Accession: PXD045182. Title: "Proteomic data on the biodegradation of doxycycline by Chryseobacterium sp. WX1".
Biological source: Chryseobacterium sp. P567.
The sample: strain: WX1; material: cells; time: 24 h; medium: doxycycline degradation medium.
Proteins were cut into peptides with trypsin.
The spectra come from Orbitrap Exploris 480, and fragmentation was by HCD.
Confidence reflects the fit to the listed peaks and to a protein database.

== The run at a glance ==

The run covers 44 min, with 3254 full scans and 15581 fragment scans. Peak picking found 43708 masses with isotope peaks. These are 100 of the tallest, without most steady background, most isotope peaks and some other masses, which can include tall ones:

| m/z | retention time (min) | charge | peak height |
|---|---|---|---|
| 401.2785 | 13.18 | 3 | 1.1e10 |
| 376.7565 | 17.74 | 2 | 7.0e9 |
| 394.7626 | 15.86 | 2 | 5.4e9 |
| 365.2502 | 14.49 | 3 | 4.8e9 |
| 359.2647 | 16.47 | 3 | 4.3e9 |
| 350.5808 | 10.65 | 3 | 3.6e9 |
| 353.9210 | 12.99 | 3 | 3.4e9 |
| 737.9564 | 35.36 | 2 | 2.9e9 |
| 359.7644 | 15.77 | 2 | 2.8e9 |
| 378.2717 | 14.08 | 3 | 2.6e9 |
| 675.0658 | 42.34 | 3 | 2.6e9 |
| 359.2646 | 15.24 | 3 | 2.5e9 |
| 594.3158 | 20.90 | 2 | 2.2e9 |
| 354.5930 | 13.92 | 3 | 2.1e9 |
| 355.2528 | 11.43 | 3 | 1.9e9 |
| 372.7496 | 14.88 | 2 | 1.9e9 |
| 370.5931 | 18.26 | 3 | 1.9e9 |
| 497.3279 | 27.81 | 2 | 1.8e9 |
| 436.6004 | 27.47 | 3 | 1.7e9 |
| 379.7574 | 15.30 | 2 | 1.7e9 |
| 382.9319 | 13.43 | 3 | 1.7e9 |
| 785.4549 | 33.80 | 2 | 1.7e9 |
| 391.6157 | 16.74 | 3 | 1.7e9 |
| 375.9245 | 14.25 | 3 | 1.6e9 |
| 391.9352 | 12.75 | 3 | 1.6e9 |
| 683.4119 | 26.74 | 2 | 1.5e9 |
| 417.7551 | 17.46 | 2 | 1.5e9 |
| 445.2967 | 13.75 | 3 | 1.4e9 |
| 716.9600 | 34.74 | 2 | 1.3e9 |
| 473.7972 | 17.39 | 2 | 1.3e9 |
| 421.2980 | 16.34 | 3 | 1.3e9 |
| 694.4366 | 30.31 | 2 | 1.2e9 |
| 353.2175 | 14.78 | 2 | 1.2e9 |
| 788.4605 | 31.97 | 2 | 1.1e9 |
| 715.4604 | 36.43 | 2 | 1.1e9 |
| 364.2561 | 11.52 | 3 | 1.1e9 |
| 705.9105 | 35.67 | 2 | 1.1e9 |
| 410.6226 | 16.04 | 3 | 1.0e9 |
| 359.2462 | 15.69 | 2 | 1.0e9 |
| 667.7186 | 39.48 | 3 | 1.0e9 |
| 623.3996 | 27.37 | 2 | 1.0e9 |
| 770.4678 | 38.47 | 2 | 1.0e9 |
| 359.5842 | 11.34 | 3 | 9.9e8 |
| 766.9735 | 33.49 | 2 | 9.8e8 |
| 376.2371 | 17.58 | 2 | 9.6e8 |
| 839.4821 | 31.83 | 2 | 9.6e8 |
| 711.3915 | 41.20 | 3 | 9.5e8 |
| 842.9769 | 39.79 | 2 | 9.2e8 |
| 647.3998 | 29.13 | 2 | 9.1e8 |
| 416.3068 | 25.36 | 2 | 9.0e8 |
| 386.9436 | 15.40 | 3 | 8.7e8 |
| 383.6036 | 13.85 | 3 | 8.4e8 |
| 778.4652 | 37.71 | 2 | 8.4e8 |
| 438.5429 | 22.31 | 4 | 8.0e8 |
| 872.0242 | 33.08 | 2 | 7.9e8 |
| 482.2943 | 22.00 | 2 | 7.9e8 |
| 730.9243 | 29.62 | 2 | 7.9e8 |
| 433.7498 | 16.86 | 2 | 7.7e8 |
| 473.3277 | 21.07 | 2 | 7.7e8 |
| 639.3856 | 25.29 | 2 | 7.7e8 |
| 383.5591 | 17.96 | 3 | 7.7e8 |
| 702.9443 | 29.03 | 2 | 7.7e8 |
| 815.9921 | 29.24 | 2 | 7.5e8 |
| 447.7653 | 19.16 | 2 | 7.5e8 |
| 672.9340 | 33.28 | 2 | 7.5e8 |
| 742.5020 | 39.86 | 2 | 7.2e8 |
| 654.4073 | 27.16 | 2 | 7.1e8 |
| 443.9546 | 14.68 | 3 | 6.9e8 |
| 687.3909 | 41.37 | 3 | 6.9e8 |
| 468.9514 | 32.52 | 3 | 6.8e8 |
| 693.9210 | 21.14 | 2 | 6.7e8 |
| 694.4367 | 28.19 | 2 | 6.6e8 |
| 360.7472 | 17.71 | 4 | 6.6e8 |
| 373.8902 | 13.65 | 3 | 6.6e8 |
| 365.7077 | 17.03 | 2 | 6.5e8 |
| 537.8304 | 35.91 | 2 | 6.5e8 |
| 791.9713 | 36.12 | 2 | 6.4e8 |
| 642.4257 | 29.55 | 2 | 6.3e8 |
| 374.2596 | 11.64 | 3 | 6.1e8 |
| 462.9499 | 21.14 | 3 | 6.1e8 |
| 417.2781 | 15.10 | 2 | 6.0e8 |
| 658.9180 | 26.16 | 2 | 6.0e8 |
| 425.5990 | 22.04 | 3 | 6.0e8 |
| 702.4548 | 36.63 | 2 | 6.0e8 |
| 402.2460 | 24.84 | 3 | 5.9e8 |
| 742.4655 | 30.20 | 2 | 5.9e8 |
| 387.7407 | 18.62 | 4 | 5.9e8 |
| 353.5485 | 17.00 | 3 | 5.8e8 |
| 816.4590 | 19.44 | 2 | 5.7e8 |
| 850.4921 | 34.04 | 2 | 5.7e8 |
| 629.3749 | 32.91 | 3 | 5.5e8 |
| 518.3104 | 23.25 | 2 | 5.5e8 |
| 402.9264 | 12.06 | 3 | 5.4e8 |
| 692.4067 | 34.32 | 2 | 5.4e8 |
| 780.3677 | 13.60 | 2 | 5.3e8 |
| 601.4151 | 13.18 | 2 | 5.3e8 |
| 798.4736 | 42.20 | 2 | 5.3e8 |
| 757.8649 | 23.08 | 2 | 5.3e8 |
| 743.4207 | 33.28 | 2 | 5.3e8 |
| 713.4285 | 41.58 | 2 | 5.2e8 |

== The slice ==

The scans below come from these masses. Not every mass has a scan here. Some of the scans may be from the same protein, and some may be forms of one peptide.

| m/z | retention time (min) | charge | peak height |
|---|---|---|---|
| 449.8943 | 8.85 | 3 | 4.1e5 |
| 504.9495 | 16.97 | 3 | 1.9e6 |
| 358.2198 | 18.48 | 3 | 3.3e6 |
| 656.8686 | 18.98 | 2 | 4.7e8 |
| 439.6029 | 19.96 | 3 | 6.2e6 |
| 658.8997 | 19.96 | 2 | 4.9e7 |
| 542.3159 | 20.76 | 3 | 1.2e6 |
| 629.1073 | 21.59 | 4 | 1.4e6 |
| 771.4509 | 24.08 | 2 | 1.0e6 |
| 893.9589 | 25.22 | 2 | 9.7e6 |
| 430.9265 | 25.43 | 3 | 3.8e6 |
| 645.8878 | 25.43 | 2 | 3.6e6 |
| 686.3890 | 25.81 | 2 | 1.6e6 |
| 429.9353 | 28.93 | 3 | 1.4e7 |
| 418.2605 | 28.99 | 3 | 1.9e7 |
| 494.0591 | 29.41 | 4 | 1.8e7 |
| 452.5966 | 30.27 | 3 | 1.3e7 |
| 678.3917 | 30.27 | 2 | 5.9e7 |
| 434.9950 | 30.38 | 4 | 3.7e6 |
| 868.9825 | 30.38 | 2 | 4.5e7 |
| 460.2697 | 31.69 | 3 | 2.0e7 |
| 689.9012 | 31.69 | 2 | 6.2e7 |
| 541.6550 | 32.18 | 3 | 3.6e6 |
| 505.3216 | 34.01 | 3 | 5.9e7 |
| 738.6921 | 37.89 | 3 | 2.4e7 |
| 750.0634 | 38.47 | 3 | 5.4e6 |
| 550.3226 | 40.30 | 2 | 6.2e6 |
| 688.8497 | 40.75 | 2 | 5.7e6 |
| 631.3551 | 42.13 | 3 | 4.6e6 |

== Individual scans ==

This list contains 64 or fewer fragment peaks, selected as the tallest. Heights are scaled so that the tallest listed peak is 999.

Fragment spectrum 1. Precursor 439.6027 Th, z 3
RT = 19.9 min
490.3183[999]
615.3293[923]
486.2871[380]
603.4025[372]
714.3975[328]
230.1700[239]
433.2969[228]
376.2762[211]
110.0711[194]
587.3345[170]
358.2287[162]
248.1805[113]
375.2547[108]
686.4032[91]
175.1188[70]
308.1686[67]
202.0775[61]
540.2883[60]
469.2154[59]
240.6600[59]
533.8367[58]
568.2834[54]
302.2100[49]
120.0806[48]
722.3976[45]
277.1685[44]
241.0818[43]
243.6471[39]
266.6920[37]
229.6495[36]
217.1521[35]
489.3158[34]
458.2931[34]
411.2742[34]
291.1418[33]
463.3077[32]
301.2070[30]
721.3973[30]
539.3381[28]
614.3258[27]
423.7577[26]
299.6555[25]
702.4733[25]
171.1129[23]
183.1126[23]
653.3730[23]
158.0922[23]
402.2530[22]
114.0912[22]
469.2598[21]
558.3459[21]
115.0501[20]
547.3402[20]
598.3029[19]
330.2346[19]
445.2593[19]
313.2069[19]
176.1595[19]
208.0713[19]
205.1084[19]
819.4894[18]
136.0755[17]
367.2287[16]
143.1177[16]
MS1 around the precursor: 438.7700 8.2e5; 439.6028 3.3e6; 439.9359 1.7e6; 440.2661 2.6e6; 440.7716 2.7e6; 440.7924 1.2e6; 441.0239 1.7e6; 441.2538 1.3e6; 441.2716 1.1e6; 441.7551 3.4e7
Best match: [+229.1629]-QQEVLGGK[+229.1629] (confidence 0.99)
Assignments:
int(GG): 115.0501
int(LG-CO): 143.1177
int(LG): 171.1129
y2 2+: 217.1521
tag ion: 230.1700
a1: 330.2346
b1: 358.2287
y1: 376.2762
y2: 433.2969
a2: 458.2931
b2-NH3: 469.2598
b2: 486.2871
y3: 490.3183
a3: 587.3345
b3-NH3: 598.3029
y4: 603.4025
b3: 615.3293
a4: 686.4032
y5: 702.4733
b4: 714.3975

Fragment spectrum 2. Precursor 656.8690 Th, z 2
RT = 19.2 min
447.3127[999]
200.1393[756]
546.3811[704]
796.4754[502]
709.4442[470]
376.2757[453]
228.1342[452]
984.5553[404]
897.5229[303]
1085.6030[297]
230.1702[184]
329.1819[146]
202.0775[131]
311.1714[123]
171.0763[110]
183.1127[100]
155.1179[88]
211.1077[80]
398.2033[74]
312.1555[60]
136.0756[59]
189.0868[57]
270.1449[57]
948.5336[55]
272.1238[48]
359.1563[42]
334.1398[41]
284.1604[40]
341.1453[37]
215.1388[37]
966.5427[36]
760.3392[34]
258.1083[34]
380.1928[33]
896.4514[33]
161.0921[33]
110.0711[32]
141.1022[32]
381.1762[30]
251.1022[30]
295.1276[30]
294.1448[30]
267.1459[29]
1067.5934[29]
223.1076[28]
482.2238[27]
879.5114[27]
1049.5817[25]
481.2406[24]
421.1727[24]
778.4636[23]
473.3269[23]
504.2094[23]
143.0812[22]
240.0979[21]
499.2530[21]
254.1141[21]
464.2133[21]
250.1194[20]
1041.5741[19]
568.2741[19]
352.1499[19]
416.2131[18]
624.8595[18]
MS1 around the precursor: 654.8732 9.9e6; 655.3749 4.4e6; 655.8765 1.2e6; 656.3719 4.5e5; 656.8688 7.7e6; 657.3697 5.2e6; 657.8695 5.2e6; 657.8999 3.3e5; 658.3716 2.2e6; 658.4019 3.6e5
Best match: NLTSTSYVAK[+229.1629] (confidence 0.99)
Assignments:
Imm-Y: 136.0756
int(TS-CO): 161.0921
int(TS-H2O): 171.0763
int(TS): 189.0868
a2: 200.1393
b2-NH3: 211.1077
int(LT): 215.1388
int(SY-CO): 223.1076
b2: 228.1342
tag ion: 230.1702
int(SY): 251.1022
b3-H2O: 311.1714
b3-NH3: 312.1555
b3: 329.1819
int(TSY-H2O): 334.1398
int(TSY): 352.1499
y1: 376.2757
b4-H2O: 398.2033
b4: 416.2131
y2: 447.3127
b5-H2O: 499.2530
y3: 546.3811
y4: 709.4442
y5-H2O: 778.4636
y5: 796.4754
y6-H2O: 879.5114
y6: 897.5229
y7-H2O: 966.5427
y7: 984.5553
y8-H2O: 1067.5934
y8: 1085.6030

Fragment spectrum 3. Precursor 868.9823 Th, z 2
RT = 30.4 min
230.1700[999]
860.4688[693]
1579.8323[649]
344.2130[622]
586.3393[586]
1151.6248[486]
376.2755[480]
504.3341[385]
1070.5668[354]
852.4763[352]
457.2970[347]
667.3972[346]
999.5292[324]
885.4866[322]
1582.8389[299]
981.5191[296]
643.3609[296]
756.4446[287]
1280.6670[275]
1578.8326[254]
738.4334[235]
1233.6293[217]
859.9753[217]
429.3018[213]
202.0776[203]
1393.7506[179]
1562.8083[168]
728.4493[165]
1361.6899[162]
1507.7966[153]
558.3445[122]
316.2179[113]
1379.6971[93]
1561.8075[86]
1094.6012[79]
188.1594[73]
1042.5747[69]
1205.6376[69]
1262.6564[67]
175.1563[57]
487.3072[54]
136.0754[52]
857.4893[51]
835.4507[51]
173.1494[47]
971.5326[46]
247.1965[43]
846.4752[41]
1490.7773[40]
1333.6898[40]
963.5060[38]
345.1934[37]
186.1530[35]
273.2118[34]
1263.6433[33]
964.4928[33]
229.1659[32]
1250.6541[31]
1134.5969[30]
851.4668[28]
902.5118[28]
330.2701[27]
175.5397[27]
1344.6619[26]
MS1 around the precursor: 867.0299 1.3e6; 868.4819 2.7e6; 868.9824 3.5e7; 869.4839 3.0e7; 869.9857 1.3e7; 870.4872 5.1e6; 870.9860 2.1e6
Best match: [+229.1629]-NLEGLENAYQK[+229.1629] (confidence 0.99)
Assignments:
Imm-Y: 136.0754
tag ion: 230.1700
a1: 316.2179
b1: 344.2130
y1: 376.2755
a2: 429.3018
b2: 457.2970
y2-NH3: 487.3072
y2: 504.3341
a3: 558.3445
b3: 586.3393
b4: 643.3609
y3: 667.3972
a5: 728.4493
y4: 738.4334
b5: 756.4446
y5-NH3: 835.4507
y5: 852.4763
a6: 857.4893
p-H2O 2+: 859.9753
p-NH3 2+: 860.4688
b6: 885.4866
y6-H2O: 963.5060
y6-NH3: 964.4928
a7: 971.5326
y6: 981.5191
b7: 999.5292
a8: 1042.5747
b8: 1070.5668
y7: 1094.6012
y8-NH3: 1134.5969
y8: 1151.6248
a9: 1205.6376
b9: 1233.6293
y9-H2O: 1262.6564
y9-NH3: 1263.6433
y9: 1280.6670
a10: 1333.6898
b10-NH3: 1344.6619
b10: 1361.6899
y10: 1393.7506

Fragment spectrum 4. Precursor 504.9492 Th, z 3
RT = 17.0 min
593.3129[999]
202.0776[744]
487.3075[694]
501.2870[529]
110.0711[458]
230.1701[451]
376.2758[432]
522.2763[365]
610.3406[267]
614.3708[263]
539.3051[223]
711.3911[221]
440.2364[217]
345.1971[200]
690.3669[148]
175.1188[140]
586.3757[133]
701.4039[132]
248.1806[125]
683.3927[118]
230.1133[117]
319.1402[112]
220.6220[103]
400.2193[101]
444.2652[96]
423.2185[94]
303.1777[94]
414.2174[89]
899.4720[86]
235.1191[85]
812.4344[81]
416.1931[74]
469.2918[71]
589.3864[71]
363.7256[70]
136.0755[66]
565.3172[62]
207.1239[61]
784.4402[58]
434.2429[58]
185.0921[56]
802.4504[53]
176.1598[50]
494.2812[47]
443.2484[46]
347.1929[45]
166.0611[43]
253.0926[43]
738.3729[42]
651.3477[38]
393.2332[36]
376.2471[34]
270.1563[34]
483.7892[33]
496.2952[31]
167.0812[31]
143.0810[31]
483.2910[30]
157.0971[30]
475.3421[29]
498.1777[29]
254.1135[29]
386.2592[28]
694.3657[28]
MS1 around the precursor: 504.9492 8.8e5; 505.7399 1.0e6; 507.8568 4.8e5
Best match: [+229.1629]-N[+0.9840]VGISTTAVHQR (confidence 0.99)
Assignments:
Imm-H: 110.0711
int(VG): 157.0971
y1: 175.1188
y3 2+: 220.6220
tag ion: 230.1701
y4 2+: 270.1563
y2: 303.1777
b1: 345.1971
y6-H2O 2+: 347.1929
y3: 440.2364
b2: 444.2652
b3: 501.2870
y4-NH3: 522.2763
y4: 539.3051
a4: 586.3757
y5-NH3: 593.3129
y5: 610.3406
b4: 614.3708
b5-H2O: 683.3927
y6-NH3: 694.3657
b5: 701.4039
y6: 711.3911
b6-H2O: 784.4402
b6: 802.4504
y7: 812.4344
y8: 899.4720

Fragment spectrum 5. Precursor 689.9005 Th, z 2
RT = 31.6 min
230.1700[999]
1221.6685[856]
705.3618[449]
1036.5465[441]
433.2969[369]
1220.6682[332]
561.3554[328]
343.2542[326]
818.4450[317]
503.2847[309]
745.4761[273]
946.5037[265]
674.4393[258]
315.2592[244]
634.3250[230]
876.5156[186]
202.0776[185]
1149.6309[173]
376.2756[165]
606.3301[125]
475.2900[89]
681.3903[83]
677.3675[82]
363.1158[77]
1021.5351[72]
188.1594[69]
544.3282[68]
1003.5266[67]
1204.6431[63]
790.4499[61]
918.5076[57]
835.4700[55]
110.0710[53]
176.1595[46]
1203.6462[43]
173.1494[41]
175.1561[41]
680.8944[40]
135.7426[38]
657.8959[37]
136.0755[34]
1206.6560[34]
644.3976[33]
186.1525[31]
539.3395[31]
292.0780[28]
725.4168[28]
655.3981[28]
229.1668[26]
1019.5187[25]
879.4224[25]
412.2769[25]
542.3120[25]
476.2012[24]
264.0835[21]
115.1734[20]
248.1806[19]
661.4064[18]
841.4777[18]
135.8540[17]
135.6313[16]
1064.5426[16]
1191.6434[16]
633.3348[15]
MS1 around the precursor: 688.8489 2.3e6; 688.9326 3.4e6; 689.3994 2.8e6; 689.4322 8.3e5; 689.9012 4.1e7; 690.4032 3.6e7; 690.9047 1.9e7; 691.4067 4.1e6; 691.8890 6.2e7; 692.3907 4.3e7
Best match: [+229.1629]-LC[+57.0215]MALQGK[+229.1629] (confidence 0.99)
Assignments:
tag ion: 230.1700
int(C[+57.0215]M-CO): 264.0835
int(C[+57.0215]M): 292.0780
a1: 315.2592
b1: 343.2542
int(C[+57.0215]MA): 363.1158
y1: 376.2756
y2: 433.2969
a2: 475.2900
int(C[+57.0215]MAL): 476.2012
b2: 503.2847
y3-NH3: 544.3282
y3: 561.3554
a3: 606.3301
b3: 634.3250
y4: 674.4393
a4: 677.3675
p-H2O 2+: 680.8944
p-NH3 2+: 681.3903
b4: 705.3618
y5: 745.4761
a5: 790.4499
b5: 818.4450
y6: 876.5156
a6: 918.5076
b6: 946.5037
b7: 1003.5266
y7-NH3: 1019.5187
y7: 1036.5465

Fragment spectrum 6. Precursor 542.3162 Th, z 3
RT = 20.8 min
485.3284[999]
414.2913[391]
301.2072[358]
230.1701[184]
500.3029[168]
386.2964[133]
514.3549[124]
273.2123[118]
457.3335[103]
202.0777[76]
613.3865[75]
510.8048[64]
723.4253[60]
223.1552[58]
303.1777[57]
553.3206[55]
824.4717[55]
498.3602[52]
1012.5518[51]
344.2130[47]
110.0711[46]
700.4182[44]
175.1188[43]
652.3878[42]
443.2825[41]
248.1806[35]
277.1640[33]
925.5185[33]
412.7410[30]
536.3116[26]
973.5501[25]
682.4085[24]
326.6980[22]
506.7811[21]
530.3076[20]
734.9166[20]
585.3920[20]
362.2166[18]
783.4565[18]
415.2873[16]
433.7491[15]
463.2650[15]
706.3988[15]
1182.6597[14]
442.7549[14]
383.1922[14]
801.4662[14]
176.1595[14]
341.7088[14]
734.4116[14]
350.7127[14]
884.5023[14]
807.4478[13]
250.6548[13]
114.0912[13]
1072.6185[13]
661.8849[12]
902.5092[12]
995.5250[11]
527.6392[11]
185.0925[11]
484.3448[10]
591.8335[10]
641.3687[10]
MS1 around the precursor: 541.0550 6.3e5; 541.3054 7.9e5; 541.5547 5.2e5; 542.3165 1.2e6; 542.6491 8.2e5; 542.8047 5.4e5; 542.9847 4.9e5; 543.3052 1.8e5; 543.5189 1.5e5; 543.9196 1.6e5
Best match: [+229.1629]-NVGISTTAVHQRI (confidence 0.99)
Assignments:
Imm-H: 110.0711
y1-H2O: 114.0912
tag ion: 230.1701
y4 2+: 277.1640
y5 2+: 326.6980
b1: 344.2130
y6 2+: 362.2166
y7 2+: 412.7410
a2: 415.2873
b2: 443.2825
y8 2+: 463.2650
b3: 500.3029
y9 2+: 506.7811
p-H2O 3+: 536.3116
y4: 553.3206
a4: 585.3920
y11 2+: 591.8335
b4: 613.3865
y12 2+: 641.3687
y5: 652.3878
b5-H2O: 682.4085
b5: 700.4182
y6-NH3: 706.3988
y6: 723.4253
b6-H2O: 783.4565
b6: 801.4662
y7-NH3: 807.4478
y7: 824.4717
b7-H2O: 884.5023
b7: 902.5092
y8: 925.5185
b8: 973.5501
y9-NH3: 995.5250
y9: 1012.5518
b9: 1072.6185
y11: 1182.6597

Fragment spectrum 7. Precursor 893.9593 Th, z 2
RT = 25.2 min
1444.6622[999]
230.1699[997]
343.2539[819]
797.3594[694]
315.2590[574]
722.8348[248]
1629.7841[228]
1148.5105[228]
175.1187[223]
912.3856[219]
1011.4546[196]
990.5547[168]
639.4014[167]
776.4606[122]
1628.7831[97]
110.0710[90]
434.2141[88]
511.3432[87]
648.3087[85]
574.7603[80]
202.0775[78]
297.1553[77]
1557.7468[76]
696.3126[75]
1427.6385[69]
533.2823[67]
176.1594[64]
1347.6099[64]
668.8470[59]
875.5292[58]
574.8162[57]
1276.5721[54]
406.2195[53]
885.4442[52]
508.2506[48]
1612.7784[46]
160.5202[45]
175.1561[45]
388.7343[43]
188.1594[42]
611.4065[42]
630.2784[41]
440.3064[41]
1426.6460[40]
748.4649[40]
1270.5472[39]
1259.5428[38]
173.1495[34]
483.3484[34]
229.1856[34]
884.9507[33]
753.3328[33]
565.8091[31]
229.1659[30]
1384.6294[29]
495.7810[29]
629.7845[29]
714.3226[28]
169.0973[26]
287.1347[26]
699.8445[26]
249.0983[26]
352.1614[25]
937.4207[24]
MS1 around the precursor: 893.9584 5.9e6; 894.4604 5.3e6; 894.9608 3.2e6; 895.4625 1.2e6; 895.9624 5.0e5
Best match: [+229.1629]-LPAQHVDTGMGFER (confidence 0.99)
Assignments:
Imm-H: 110.0710
int(PA): 169.0973
y1: 175.1187
tag ion: 230.1699
y2-NH3: 287.1347
int(PAQ): 297.1553
a1: 315.2590
b1: 343.2539
int(HVD): 352.1614
int(PAQH): 434.2141
b2: 440.3064
a3: 483.3484
b7 2+: 495.7810
y4: 508.2506
b3: 511.3432
int(PAQHV): 533.2823
b9-H2O 2+: 565.8091
y10 2+: 574.7603
b9 2+: 574.8162
a4: 611.4065
y11-H2O 2+: 629.7845
y11-NH3 2+: 630.2784
b4: 639.4014
int(PAQHVD): 648.3087
b11 2+: 668.8470
y6: 696.3126
y13-NH3 2+: 714.3226
y13 2+: 722.8348
a5: 748.4649
b5: 776.4606
y7: 797.3594
b6: 875.5292
p-H2O 2+: 884.9507
p-NH3 2+: 885.4442
y8: 912.3856
b7: 990.5547
y9: 1011.4546
y10: 1148.5105
y11-NH3: 1259.5428
y11: 1276.5721
y12: 1347.6099
y13-H2O: 1426.6460
y13-NH3: 1427.6385
y13: 1444.6622

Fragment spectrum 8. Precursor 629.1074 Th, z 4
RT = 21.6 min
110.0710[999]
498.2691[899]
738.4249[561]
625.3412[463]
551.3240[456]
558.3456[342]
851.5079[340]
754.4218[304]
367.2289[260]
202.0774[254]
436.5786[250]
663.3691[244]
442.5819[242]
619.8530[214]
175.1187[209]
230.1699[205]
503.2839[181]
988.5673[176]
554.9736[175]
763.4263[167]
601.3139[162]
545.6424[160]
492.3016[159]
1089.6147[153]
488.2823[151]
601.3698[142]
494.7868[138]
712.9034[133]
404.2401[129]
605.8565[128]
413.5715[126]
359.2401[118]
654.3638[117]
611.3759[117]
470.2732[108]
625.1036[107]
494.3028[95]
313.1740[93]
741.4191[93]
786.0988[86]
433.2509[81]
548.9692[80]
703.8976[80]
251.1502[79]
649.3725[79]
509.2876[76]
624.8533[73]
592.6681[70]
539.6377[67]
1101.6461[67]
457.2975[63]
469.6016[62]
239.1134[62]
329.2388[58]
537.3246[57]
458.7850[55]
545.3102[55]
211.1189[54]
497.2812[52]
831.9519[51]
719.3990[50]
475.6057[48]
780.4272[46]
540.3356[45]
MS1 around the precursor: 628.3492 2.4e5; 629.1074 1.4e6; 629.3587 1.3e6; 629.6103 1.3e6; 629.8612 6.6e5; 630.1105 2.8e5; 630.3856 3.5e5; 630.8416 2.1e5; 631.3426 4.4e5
Best match: [+229.1629]-K[+229.1629]NSQANHSVTHLLHEALR (confidence 0.99)
Assignments:
Imm-H: 110.0710
y1: 175.1187
int(TH-CO): 211.1189
tag ion: 230.1699
int(TH): 239.1134
int(HL): 251.1502
y5 2+: 313.1740
y3: 359.2401
b7 3+: 413.5715
b8 3+: 442.5819
b4 2+: 458.7850
y4-H2O: 470.2732
b9 3+: 475.6057
y4: 488.2823
b5 2+: 494.3028
y8 2+: 494.7868
b10 3+: 509.2876
y9 2+: 545.3102
b6 2+: 551.3240
b11 3+: 554.9736
b12 3+: 592.6681
b7 2+: 619.8530
p-NH3 4+: 624.8533
p-NH3 4+ 13C: 625.1036
y5: 625.3412
b8-H2O 2+: 654.3638
b8 2+: 663.3691
b9-H2O 2+: 703.8976
b9 2+: 712.9034
y6: 738.4249
b10-H2O 2+: 754.4218
b10 2+: 763.4263
b11 2+: 831.9519
y7: 851.5079
y8: 988.5673
y9: 1089.6147
b6: 1101.6461

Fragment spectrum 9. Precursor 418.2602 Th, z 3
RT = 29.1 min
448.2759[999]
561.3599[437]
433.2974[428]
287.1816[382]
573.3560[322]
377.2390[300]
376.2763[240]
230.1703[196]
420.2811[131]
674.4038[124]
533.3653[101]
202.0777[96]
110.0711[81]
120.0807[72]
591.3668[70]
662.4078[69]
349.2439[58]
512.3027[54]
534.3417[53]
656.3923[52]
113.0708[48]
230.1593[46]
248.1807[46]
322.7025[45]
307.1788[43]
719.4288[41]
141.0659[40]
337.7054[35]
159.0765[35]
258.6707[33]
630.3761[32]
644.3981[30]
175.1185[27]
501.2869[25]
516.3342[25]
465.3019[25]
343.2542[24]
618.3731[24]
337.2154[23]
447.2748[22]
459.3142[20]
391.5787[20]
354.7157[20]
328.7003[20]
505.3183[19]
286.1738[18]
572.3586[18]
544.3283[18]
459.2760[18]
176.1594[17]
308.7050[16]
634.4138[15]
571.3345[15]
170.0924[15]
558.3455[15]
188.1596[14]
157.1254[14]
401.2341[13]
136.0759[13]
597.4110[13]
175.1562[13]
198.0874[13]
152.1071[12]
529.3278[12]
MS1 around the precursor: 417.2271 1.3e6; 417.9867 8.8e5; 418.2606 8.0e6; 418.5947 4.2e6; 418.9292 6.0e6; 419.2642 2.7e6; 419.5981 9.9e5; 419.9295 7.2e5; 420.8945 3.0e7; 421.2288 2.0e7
Best match: [+229.1629]-FALTGTGK[+229.1629] (confidence 0.99)
Assignments:
Imm-F: 120.0807
int(TG-H2O): 141.0659
int(TG): 159.0765
tag ion: 230.1703
y3-H2O 2+: 258.6707
int(ALT): 286.1738
y4-H2O 2+: 287.1816
y5-H2O 2+: 337.7054
a1: 349.2439
y1: 376.2763
b1: 377.2390
a2: 420.2811
y2: 433.2974
b2: 448.2759
y3-H2O: 516.3342
a3: 533.3653
y3: 534.3417
b3: 561.3599
y4-H2O: 573.3560
y4: 591.3668
a4: 634.4138
b4-H2O: 644.3981
b4: 662.4078
y5-H2O: 674.4038
b5: 719.4288

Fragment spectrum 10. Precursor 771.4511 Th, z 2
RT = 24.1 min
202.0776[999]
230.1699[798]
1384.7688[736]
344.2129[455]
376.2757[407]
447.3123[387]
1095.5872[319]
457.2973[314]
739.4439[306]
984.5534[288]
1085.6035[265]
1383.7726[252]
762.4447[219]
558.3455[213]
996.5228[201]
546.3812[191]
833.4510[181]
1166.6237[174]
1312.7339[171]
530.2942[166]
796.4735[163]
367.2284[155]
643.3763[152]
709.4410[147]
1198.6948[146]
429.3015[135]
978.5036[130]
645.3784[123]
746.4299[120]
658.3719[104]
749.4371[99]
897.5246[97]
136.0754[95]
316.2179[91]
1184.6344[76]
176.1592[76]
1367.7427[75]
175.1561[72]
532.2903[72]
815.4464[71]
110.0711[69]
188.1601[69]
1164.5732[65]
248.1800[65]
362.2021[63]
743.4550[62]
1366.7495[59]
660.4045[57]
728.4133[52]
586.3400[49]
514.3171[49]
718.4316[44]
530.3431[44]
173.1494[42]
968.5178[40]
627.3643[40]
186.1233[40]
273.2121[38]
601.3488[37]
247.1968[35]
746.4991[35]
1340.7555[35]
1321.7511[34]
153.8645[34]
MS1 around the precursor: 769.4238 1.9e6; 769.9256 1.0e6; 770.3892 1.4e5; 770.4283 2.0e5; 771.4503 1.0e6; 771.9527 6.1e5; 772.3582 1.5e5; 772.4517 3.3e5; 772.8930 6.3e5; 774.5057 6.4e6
Relative to scan 2, the neutral mass is about 229.16 Da heavier. Shared peaks include that scan's y1, y2, y3, y4, y5, y6, y7 and y8. Shifted by that mass: that scan's b2 to 457.2973, b3 to 558.3455, b4 to 645.3784.
Best match: [+229.1629]-NLTSTSYVAK[+229.1629] (confidence 0.99)
Assignments:
Imm-Y: 136.0754
tag ion: 230.1699
a1: 316.2179
b1: 344.2129
y1: 376.2757
a2: 429.3015
y2: 447.3123
b2: 457.2973
y3: 546.3812
b3: 558.3455
b4-H2O: 627.3643
b4: 645.3784
y4: 709.4410
a5: 718.4316
b5-H2O: 728.4133
b5: 746.4299
p-H2O 2+: 762.4447
y5: 796.4735
b6-H2O: 815.4464
b6: 833.4510
y6: 897.5246
b7-H2O: 978.5036
y7: 984.5534
b7: 996.5228
y8: 1085.6035
b8: 1095.5872
b9: 1166.6237
y9: 1198.6948

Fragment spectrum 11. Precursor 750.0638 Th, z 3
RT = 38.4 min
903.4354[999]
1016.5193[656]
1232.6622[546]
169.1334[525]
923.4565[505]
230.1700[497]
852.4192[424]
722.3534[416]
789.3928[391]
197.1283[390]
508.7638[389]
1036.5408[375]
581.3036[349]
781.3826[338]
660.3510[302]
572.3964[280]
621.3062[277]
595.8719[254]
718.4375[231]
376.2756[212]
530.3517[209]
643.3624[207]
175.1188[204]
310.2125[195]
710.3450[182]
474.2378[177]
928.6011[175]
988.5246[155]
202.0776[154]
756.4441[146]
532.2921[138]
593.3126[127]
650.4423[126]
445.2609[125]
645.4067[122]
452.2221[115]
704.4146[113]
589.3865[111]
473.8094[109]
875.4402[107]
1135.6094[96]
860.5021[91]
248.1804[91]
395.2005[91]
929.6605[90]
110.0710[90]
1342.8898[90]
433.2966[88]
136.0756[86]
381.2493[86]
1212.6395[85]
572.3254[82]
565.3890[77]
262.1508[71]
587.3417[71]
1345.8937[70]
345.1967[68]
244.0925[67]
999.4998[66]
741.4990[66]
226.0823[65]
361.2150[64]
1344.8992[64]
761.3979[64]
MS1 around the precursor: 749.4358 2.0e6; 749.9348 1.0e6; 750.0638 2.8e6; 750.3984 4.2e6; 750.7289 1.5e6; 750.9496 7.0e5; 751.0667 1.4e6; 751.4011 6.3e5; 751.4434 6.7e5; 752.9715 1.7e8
Best match: no reliable match

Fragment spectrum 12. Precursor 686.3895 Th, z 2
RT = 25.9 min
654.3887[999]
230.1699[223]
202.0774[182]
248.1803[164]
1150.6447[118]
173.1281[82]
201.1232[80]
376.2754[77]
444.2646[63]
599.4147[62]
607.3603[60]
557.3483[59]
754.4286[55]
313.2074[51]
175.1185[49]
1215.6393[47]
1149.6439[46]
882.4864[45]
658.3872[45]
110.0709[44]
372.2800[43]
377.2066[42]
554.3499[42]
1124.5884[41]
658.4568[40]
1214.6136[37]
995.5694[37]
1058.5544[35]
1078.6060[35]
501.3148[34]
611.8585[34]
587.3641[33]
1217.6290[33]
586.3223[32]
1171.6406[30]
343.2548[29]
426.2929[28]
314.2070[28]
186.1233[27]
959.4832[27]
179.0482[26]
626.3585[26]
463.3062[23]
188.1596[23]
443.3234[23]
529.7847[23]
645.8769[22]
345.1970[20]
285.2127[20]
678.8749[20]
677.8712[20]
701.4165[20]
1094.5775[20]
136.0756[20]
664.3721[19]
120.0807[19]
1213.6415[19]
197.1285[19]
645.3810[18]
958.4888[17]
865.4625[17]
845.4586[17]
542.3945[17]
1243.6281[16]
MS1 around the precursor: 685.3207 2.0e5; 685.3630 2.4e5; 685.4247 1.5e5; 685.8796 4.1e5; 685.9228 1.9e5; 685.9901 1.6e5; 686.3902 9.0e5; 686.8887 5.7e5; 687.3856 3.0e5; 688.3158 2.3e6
Best match: [+229.1629]-M[+15.9949]IQFGSSK[+229.1629] (confidence 0.90)
Assignments:
Imm-F: 120.0807
tag ion: 230.1699
y1: 376.2754
b1: 377.2066
b2-CH4SO: 426.2929
y2: 463.3062
b3-CH4SO: 554.3499
y4: 607.3603
p-CH4SO 2+: 654.3887
p-NH3 2+: 677.8712
b4-CH4SO: 701.4165
y5: 754.4286
y6-NH3: 865.4625
y6: 882.4864
y7: 995.5694

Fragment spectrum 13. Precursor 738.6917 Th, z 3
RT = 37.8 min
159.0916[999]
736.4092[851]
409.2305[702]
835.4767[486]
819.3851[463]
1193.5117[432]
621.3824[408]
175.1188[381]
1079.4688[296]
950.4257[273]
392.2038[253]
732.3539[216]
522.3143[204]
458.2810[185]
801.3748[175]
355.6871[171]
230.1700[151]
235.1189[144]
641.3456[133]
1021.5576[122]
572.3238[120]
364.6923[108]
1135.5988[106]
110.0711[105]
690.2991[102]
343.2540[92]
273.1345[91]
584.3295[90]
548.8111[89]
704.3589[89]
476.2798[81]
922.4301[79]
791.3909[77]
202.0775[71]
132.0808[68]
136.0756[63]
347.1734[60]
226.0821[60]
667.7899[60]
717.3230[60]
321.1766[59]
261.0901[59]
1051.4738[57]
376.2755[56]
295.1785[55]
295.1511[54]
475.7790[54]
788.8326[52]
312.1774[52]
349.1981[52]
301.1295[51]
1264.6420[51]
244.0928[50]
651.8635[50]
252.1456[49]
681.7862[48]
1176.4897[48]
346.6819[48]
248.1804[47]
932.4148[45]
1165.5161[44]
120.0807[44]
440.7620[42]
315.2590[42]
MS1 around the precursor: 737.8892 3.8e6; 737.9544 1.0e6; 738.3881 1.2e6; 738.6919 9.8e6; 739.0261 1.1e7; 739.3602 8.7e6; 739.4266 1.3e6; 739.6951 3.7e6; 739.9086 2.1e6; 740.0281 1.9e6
Best match: [+229.1629]-IDNC[+57.0215]SMENWVDVIPHR (confidence 0.99)
Assignments:
Imm-H: 110.0711
Imm-W: 159.0916
y1: 175.1188
int(EN-H2O): 226.0821
tag ion: 230.1700
int(PH): 235.1189
int(EN): 244.0928
int(ME): 261.0901
int(NW-CO): 273.1345
y2-NH3: 295.1511
int(NW): 301.1295
y2: 312.1774
a1: 315.2590
b1: 343.2540
y3-NH3: 392.2038
y3: 409.2305
b2: 458.2810
y4: 522.3143
b3: 572.3238
y5: 621.3824
a4: 704.3589
b4: 732.3539
y6: 736.4092
a5: 791.3909
b5-H2O: 801.3748
b5: 819.3851
y7: 835.4767
a6: 922.4301
b6-H2O: 932.4148
b6: 950.4257
y8: 1021.5576
a7: 1051.4738
b7: 1079.4688
y9: 1135.5988
a8: 1165.5161
b8-NH3: 1176.4897
b8: 1193.5117
y10: 1264.6420

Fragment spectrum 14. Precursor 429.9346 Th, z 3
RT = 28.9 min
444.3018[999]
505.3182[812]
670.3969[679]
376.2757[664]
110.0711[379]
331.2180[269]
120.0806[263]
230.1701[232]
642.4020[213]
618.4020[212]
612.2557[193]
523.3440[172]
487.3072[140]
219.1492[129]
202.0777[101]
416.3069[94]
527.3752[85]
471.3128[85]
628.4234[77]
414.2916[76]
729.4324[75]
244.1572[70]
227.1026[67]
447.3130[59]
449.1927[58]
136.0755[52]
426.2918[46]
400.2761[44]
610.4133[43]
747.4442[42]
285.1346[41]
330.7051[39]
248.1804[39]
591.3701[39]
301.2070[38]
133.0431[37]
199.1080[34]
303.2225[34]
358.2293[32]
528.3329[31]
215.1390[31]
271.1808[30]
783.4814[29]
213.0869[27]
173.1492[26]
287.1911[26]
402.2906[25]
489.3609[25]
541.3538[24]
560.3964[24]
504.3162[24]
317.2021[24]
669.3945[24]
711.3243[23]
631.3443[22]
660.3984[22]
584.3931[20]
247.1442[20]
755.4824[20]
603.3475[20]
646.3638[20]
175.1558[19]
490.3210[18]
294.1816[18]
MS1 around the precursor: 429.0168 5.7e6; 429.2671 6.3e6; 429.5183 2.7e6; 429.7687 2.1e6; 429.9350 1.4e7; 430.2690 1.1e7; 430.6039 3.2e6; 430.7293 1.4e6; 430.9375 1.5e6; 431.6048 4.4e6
Best match: [+229.1629]-TLPEIEK[+229.1629] (confidence 0.99)
Assignments:
int(PE-CO): 199.1080
int(PE): 227.1026
tag ion: 230.1701
y2-H2O 2+: 244.1572
a1: 303.2225
b1: 331.2180
y1: 376.2757
a2: 416.3069
b2-H2O: 426.2918
b2: 444.3018
y2-H2O: 487.3072
y2: 505.3182
b3-H2O: 523.3440
b3: 541.3538
y3: 618.4020
a4: 642.4020
b4: 670.3969
y4-H2O: 729.4324
y4: 747.4442
a5: 755.4824
b5: 783.4814

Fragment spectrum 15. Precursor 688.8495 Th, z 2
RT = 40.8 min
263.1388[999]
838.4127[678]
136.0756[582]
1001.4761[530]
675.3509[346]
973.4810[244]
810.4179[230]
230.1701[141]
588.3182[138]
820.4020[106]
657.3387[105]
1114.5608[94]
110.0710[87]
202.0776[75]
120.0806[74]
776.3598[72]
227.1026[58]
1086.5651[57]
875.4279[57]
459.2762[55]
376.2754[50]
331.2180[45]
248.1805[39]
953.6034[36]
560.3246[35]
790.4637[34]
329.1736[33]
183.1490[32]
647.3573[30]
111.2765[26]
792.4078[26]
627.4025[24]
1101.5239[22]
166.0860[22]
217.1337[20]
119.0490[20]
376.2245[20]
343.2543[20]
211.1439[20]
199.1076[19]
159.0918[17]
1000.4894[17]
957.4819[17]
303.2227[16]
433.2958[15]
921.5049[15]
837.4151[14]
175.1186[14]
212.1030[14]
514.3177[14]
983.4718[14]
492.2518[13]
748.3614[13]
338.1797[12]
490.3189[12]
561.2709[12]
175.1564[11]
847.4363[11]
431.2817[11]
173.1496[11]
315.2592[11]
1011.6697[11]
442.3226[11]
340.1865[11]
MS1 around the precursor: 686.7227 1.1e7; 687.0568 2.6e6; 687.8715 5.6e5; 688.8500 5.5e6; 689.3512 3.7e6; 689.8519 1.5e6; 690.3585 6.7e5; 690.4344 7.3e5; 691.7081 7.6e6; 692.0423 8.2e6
Best match: [+229.1629]-TQESYYLPF (confidence 0.99)
Assignments:
Imm-F: 120.0806
Imm-Y: 136.0756
y1: 166.0860
int(LP-CO): 183.1490
int(LP): 211.1439
tag ion: 230.1701
y2: 263.1388
a1: 303.2227
b1: 331.2180
y3: 376.2245
a2: 431.2817
b2: 459.2762
a3: 560.3246
b3: 588.3182
a4: 647.3573
b4-H2O: 657.3387
b4: 675.3509
a5: 810.4179
b5-H2O: 820.4020
b5: 838.4127
a6: 973.4810
b6-H2O: 983.4718
b6: 1001.4761
a7: 1086.5651
b7: 1114.5608

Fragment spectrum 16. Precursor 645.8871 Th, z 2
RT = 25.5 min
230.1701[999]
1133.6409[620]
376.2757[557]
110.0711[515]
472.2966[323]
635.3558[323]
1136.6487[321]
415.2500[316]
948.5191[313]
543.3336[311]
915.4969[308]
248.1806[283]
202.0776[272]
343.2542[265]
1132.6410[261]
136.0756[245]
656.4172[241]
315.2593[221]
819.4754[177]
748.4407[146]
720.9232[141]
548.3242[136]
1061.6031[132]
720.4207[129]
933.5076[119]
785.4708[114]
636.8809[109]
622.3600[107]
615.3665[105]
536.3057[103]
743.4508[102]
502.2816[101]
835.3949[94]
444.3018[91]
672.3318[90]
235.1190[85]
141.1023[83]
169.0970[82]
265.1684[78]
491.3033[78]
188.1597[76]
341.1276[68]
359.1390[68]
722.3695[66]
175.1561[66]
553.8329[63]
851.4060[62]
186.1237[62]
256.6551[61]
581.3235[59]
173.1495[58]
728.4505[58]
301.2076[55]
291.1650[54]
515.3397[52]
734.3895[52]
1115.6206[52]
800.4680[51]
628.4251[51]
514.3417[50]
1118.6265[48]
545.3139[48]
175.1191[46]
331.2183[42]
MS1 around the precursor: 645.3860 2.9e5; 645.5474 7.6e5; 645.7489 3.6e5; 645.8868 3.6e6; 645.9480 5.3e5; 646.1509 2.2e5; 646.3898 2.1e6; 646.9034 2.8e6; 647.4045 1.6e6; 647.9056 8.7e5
Best match: [+229.1629]-IEAISGDK[+229.1629] (confidence 0.99)
Assignments:
tag ion: 230.1701
a1: 315.2593
b1: 343.2542
y1: 376.2757
a2: 444.3018
b2: 472.2966
y2: 491.3033
a3: 515.3397
b3: 543.3336
y3: 548.3242
a4: 628.4251
y4: 635.3558
p-H2O 2+: 636.8809
b4: 656.4172
b5: 743.4508
y5: 748.4407
b6: 800.4680
y6: 819.4754
b7: 915.4969
y7: 948.5191

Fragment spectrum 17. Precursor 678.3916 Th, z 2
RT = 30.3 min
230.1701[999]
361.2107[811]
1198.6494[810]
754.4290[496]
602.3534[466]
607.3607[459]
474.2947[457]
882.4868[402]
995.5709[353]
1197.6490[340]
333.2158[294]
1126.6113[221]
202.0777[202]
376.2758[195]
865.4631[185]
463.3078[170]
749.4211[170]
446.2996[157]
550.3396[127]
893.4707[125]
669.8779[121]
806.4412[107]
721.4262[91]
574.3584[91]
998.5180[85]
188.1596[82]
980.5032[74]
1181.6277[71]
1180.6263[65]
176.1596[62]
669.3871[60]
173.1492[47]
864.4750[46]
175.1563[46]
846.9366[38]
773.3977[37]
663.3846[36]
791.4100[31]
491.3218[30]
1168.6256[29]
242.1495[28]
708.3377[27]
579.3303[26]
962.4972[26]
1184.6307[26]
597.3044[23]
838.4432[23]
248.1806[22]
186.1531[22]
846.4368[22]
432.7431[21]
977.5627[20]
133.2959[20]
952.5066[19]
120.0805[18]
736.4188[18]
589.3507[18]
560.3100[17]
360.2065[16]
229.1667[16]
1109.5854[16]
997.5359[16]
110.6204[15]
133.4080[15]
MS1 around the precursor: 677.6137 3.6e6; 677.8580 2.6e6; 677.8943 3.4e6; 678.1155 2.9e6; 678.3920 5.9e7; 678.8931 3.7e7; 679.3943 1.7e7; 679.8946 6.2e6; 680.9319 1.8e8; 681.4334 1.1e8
Against scan 12, the neutral mass is about 16.00 Da lighter. Recurring here: scan 12's y1, y2, y4, y5, y6 and y7. Shifted by that mass: that scan's b1 to 361.2107.
Best match: [+229.1629]-MIQFGSSK[+229.1629] (confidence 0.99)
Assignments:
Imm-F: 120.0805
tag ion: 230.1701
int(IQ): 242.1495
a1: 333.2158
b1: 361.2107
y1: 376.2758
y6-H2O 2+: 432.7431
a2: 446.2996
y2: 463.3078
b2: 474.2947
y3: 550.3396
a3: 574.3584
y4-H2O: 589.3507
b3: 602.3534
y4: 607.3607
p-H2O 2+: 669.3871
p-NH3 2+: 669.8779
a4: 721.4262
y5-H2O: 736.4188
b4: 749.4211
y5: 754.4290
b5: 806.4412
y6-H2O: 864.4750
y6-NH3: 865.4631
y6: 882.4868
b6: 893.4707
a7: 952.5066
b7-H2O: 962.4972
y7-H2O: 977.5627
b7: 980.5032
y7: 995.5709

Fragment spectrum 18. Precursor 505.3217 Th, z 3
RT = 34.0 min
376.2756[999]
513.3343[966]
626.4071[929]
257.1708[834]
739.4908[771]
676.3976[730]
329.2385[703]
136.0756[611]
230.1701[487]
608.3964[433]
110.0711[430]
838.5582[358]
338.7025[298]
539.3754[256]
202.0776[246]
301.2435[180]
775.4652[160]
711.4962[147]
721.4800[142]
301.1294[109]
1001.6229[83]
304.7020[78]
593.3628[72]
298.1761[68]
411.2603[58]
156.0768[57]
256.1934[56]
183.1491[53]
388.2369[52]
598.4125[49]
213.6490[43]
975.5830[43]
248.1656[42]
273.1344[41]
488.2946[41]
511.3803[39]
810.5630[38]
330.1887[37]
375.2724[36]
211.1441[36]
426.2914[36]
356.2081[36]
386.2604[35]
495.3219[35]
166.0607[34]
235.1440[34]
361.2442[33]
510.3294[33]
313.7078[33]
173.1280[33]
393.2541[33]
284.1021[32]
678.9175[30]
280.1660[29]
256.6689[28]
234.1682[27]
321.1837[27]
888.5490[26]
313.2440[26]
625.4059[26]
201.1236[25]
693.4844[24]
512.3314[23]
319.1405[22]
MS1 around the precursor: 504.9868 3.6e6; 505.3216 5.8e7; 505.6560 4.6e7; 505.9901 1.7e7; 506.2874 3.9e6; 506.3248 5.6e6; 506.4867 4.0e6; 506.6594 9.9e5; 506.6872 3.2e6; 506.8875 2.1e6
Best match: [+229.1629]-VPISLVYHK[+229.1629] (confidence 0.99)
Assignments:
Imm-H: 110.0711
Imm-Y: 136.0756
int(IS-CO): 173.1280
int(PI-CO): 183.1491
int(IS): 201.1236
int(PI): 211.1441
tag ion: 230.1701
y2 2+: 257.1708
int(YH-CO): 273.1344
int(PIS-H2O): 280.1660
int(PIS): 298.1761
int(YH): 301.1294
a1: 301.2435
b1: 329.2385
y3-NH3 2+: 330.1887
y3 2+: 338.7025
y1: 376.2756
y4 2+: 388.2369
int(PISL): 411.2603
b2: 426.2914
y6 2+: 488.2946
y2-H2O: 495.3219
int(PISLV): 510.3294
a3: 511.3803
y2: 513.3343
b3: 539.3754
y8 2+: 593.3628
a4: 598.4125
b4-H2O: 608.3964
b4: 626.4071
y3: 676.3976
a5: 711.4962
b5-H2O: 721.4800
b5: 739.4908
y4: 775.4652
a6: 810.5630
b6: 838.5582
y5: 888.5490
y6: 975.5830
b7: 1001.6229

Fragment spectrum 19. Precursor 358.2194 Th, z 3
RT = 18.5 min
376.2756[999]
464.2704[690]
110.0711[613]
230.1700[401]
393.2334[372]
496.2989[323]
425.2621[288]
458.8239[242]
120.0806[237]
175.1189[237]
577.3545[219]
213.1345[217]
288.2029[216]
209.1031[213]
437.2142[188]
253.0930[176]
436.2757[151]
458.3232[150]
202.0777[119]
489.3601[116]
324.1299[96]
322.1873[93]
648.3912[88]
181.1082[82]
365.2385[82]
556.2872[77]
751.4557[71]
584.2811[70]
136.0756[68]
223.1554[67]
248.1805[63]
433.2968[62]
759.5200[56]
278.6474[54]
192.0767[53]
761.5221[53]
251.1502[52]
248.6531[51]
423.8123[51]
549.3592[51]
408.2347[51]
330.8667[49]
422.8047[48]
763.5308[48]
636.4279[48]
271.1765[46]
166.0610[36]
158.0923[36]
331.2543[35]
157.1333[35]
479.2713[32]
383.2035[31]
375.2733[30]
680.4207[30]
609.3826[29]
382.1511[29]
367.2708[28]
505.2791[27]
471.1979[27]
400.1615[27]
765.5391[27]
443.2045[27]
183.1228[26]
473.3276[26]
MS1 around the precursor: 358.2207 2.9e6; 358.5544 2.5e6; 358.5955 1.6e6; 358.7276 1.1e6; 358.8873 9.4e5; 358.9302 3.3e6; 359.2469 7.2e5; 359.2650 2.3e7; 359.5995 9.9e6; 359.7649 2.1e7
Best match: [+229.1629]-YAIAHIR (confidence 0.99)
Assignments:
Imm-H: 110.0711
Imm-Y: 136.0756
y1-NH3: 158.0923
y1: 175.1189
int(AH-CO): 181.1082
int(AH): 209.1031
y3 2+: 213.1345
int(HI-CO): 223.1554
tag ion: 230.1700
y4 2+: 248.6531
int(HI): 251.1502
y2-NH3: 271.1765
y2: 288.2029
int(IAH): 322.1873
a1: 365.2385
b1: 393.2334
y3-NH3: 408.2347
y3: 425.2621
a2: 436.2757
b2: 464.2704
y4-NH3: 479.2713
y4: 496.2989
a3: 549.3592
b3: 577.3545
y5: 609.3826
b4: 648.3912
y6: 680.4207

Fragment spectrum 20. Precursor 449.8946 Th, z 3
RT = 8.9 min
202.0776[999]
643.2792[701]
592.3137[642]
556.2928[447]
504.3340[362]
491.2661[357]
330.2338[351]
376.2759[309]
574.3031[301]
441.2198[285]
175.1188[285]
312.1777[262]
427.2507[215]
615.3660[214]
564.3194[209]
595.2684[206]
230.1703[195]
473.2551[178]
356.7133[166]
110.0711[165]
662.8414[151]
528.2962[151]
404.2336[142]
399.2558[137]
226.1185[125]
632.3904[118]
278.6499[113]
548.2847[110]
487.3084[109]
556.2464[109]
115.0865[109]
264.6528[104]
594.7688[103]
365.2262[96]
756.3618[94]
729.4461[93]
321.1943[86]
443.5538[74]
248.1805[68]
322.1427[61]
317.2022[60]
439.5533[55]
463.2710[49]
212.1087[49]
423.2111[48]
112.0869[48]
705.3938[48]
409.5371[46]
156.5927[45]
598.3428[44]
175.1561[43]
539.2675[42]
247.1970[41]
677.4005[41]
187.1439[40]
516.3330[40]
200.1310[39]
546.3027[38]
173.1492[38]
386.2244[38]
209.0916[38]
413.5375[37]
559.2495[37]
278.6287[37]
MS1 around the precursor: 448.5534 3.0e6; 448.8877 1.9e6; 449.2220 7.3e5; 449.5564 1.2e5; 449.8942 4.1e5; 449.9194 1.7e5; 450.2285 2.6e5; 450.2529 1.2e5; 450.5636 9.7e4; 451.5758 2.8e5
Best match: [+229.1629]-SSSTISDEHR (confidence 0.99)
Assignments:
Imm-H: 110.0711
Imm-R-NH3: 112.0869
y2 2+: 156.5927
y1: 175.1188
y3-H2O 2+: 212.1087
tag ion: 230.1703
y4 2+: 278.6287
y2: 312.1777
b1: 317.2022
y5 2+: 322.1427
b2-H2O: 386.2244
b2: 404.2336
y3-H2O: 423.2111
y3: 441.2198
a3: 463.2710
b3-H2O: 473.2551
b3: 491.2661
y4: 556.2464
a4: 564.3194
b4-H2O: 574.3031
b4: 592.3137
y5: 643.2792
a5: 677.4005
b5: 705.3938
y6: 756.3618

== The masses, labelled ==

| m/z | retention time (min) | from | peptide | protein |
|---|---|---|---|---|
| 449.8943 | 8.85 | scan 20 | [+229.1629]-SSSTISDEHR | Proline-specific endopeptidase (A0A411DRD6) |
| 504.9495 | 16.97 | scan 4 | [+229.1629]-N[+0.9840]VGISTTAVHQR | Transcriptional regulator (A0A0N0ZWS4) |
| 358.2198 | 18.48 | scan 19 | [+229.1629]-YAIAHIR | Proline-specific endopeptidase (A0A411DRD6) |
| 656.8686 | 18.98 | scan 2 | NLTSTSYVAK[+229.1629] | rpmI |
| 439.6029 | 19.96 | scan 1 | [+229.1629]-QQEVLGGK[+229.1629] | Proline-specific endopeptidase (A0A411DRD6) |
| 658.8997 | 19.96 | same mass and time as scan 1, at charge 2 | [+229.1629]-QQEVLGGK[+229.1629] | Proline-specific endopeptidase (A0A411DRD6) |
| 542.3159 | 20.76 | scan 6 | [+229.1629]-NVGISTTAVHQRI | Transcriptional regulator (A0A0N0ZWS4) |
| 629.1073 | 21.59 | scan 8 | [+229.1629]-K[+229.1629]NSQANHSVTHLLHEALR | a variant or close relative of alaS |
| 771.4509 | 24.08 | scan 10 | [+229.1629]-NLTSTSYVAK[+229.1629] | rpmI |
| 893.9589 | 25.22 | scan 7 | [+229.1629]-LPAQHVDTGMGFER | alaS |
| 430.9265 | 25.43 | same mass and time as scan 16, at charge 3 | [+229.1629]-IEAISGDK[+229.1629] | alaS |
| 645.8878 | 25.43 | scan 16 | [+229.1629]-IEAISGDK[+229.1629] | alaS |
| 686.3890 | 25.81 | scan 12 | [+229.1629]-M[+15.9949]IQFGSSK[+229.1629] | alaS |
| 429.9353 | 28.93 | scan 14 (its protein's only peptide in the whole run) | [+229.1629]-TLPEIEK[+229.1629] | Cell-wall binding lipoprotein (A0AAD0YT93) (rests on one peptide) |
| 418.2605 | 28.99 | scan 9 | [+229.1629]-FALTGTGK[+229.1629] | rpmI |
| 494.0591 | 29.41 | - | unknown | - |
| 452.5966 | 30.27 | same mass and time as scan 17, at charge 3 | [+229.1629]-MIQFGSSK[+229.1629] | alaS |
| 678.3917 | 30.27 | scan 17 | [+229.1629]-MIQFGSSK[+229.1629] | alaS |
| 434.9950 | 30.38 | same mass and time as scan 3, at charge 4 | [+229.1629]-NLEGLENAYQK[+229.1629] | alaS |
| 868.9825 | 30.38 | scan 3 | [+229.1629]-NLEGLENAYQK[+229.1629] | alaS |
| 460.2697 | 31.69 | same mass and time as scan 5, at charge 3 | [+229.1629]-LC[+57.0215]MALQGK[+229.1629] | alaS |
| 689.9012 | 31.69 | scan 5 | [+229.1629]-LC[+57.0215]MALQGK[+229.1629] | alaS |
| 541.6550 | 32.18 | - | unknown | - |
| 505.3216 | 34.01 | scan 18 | [+229.1629]-VPISLVYHK[+229.1629] | Proline-specific endopeptidase (A0A411DRD6) |
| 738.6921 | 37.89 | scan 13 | [+229.1629]-IDNC[+57.0215]SMENWVDVIPHR | Proline-specific endopeptidase (A0A411DRD6) |
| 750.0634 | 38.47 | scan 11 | unknown | - |
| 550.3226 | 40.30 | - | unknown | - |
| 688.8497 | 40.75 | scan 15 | [+229.1629]-TQESYYLPF | Proline-specific endopeptidase (A0A411DRD6) |
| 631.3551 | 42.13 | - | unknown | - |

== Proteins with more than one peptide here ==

- Scans 1, 13, 15, 18, 19 and 20: 6 peptides of Proline-specific endopeptidase (EU348_17750, A0A411DRD6, Chryseobacterium indologenes). These scans cover residues 237-246, 297-312, 346-354, 402-409, 431-439 and 479-485 of its 680 residues.
- Scans 2, 9 and 10: 2 peptides of Large ribosomal subunit protein bL35 (rpmI, A0A411DN25, Chryseobacterium indologenes). These scans cover residues 14-21 and 43-52 of its 65 residues.
- Scans 3, 5, 7, 8, 12, 16 and 17: 6 peptides of Alanine--tRNA ligase (alaS, A0AAD0Z382, Chryseobacterium indologenes) or of its close relatives.
- Scans 4 and 6: 2 peptides of Transcriptional regulator (AOB46_07090, A0A0N0ZWS4, Chryseobacterium indologenes). These scans cover residues 36-48 of its 156 residues.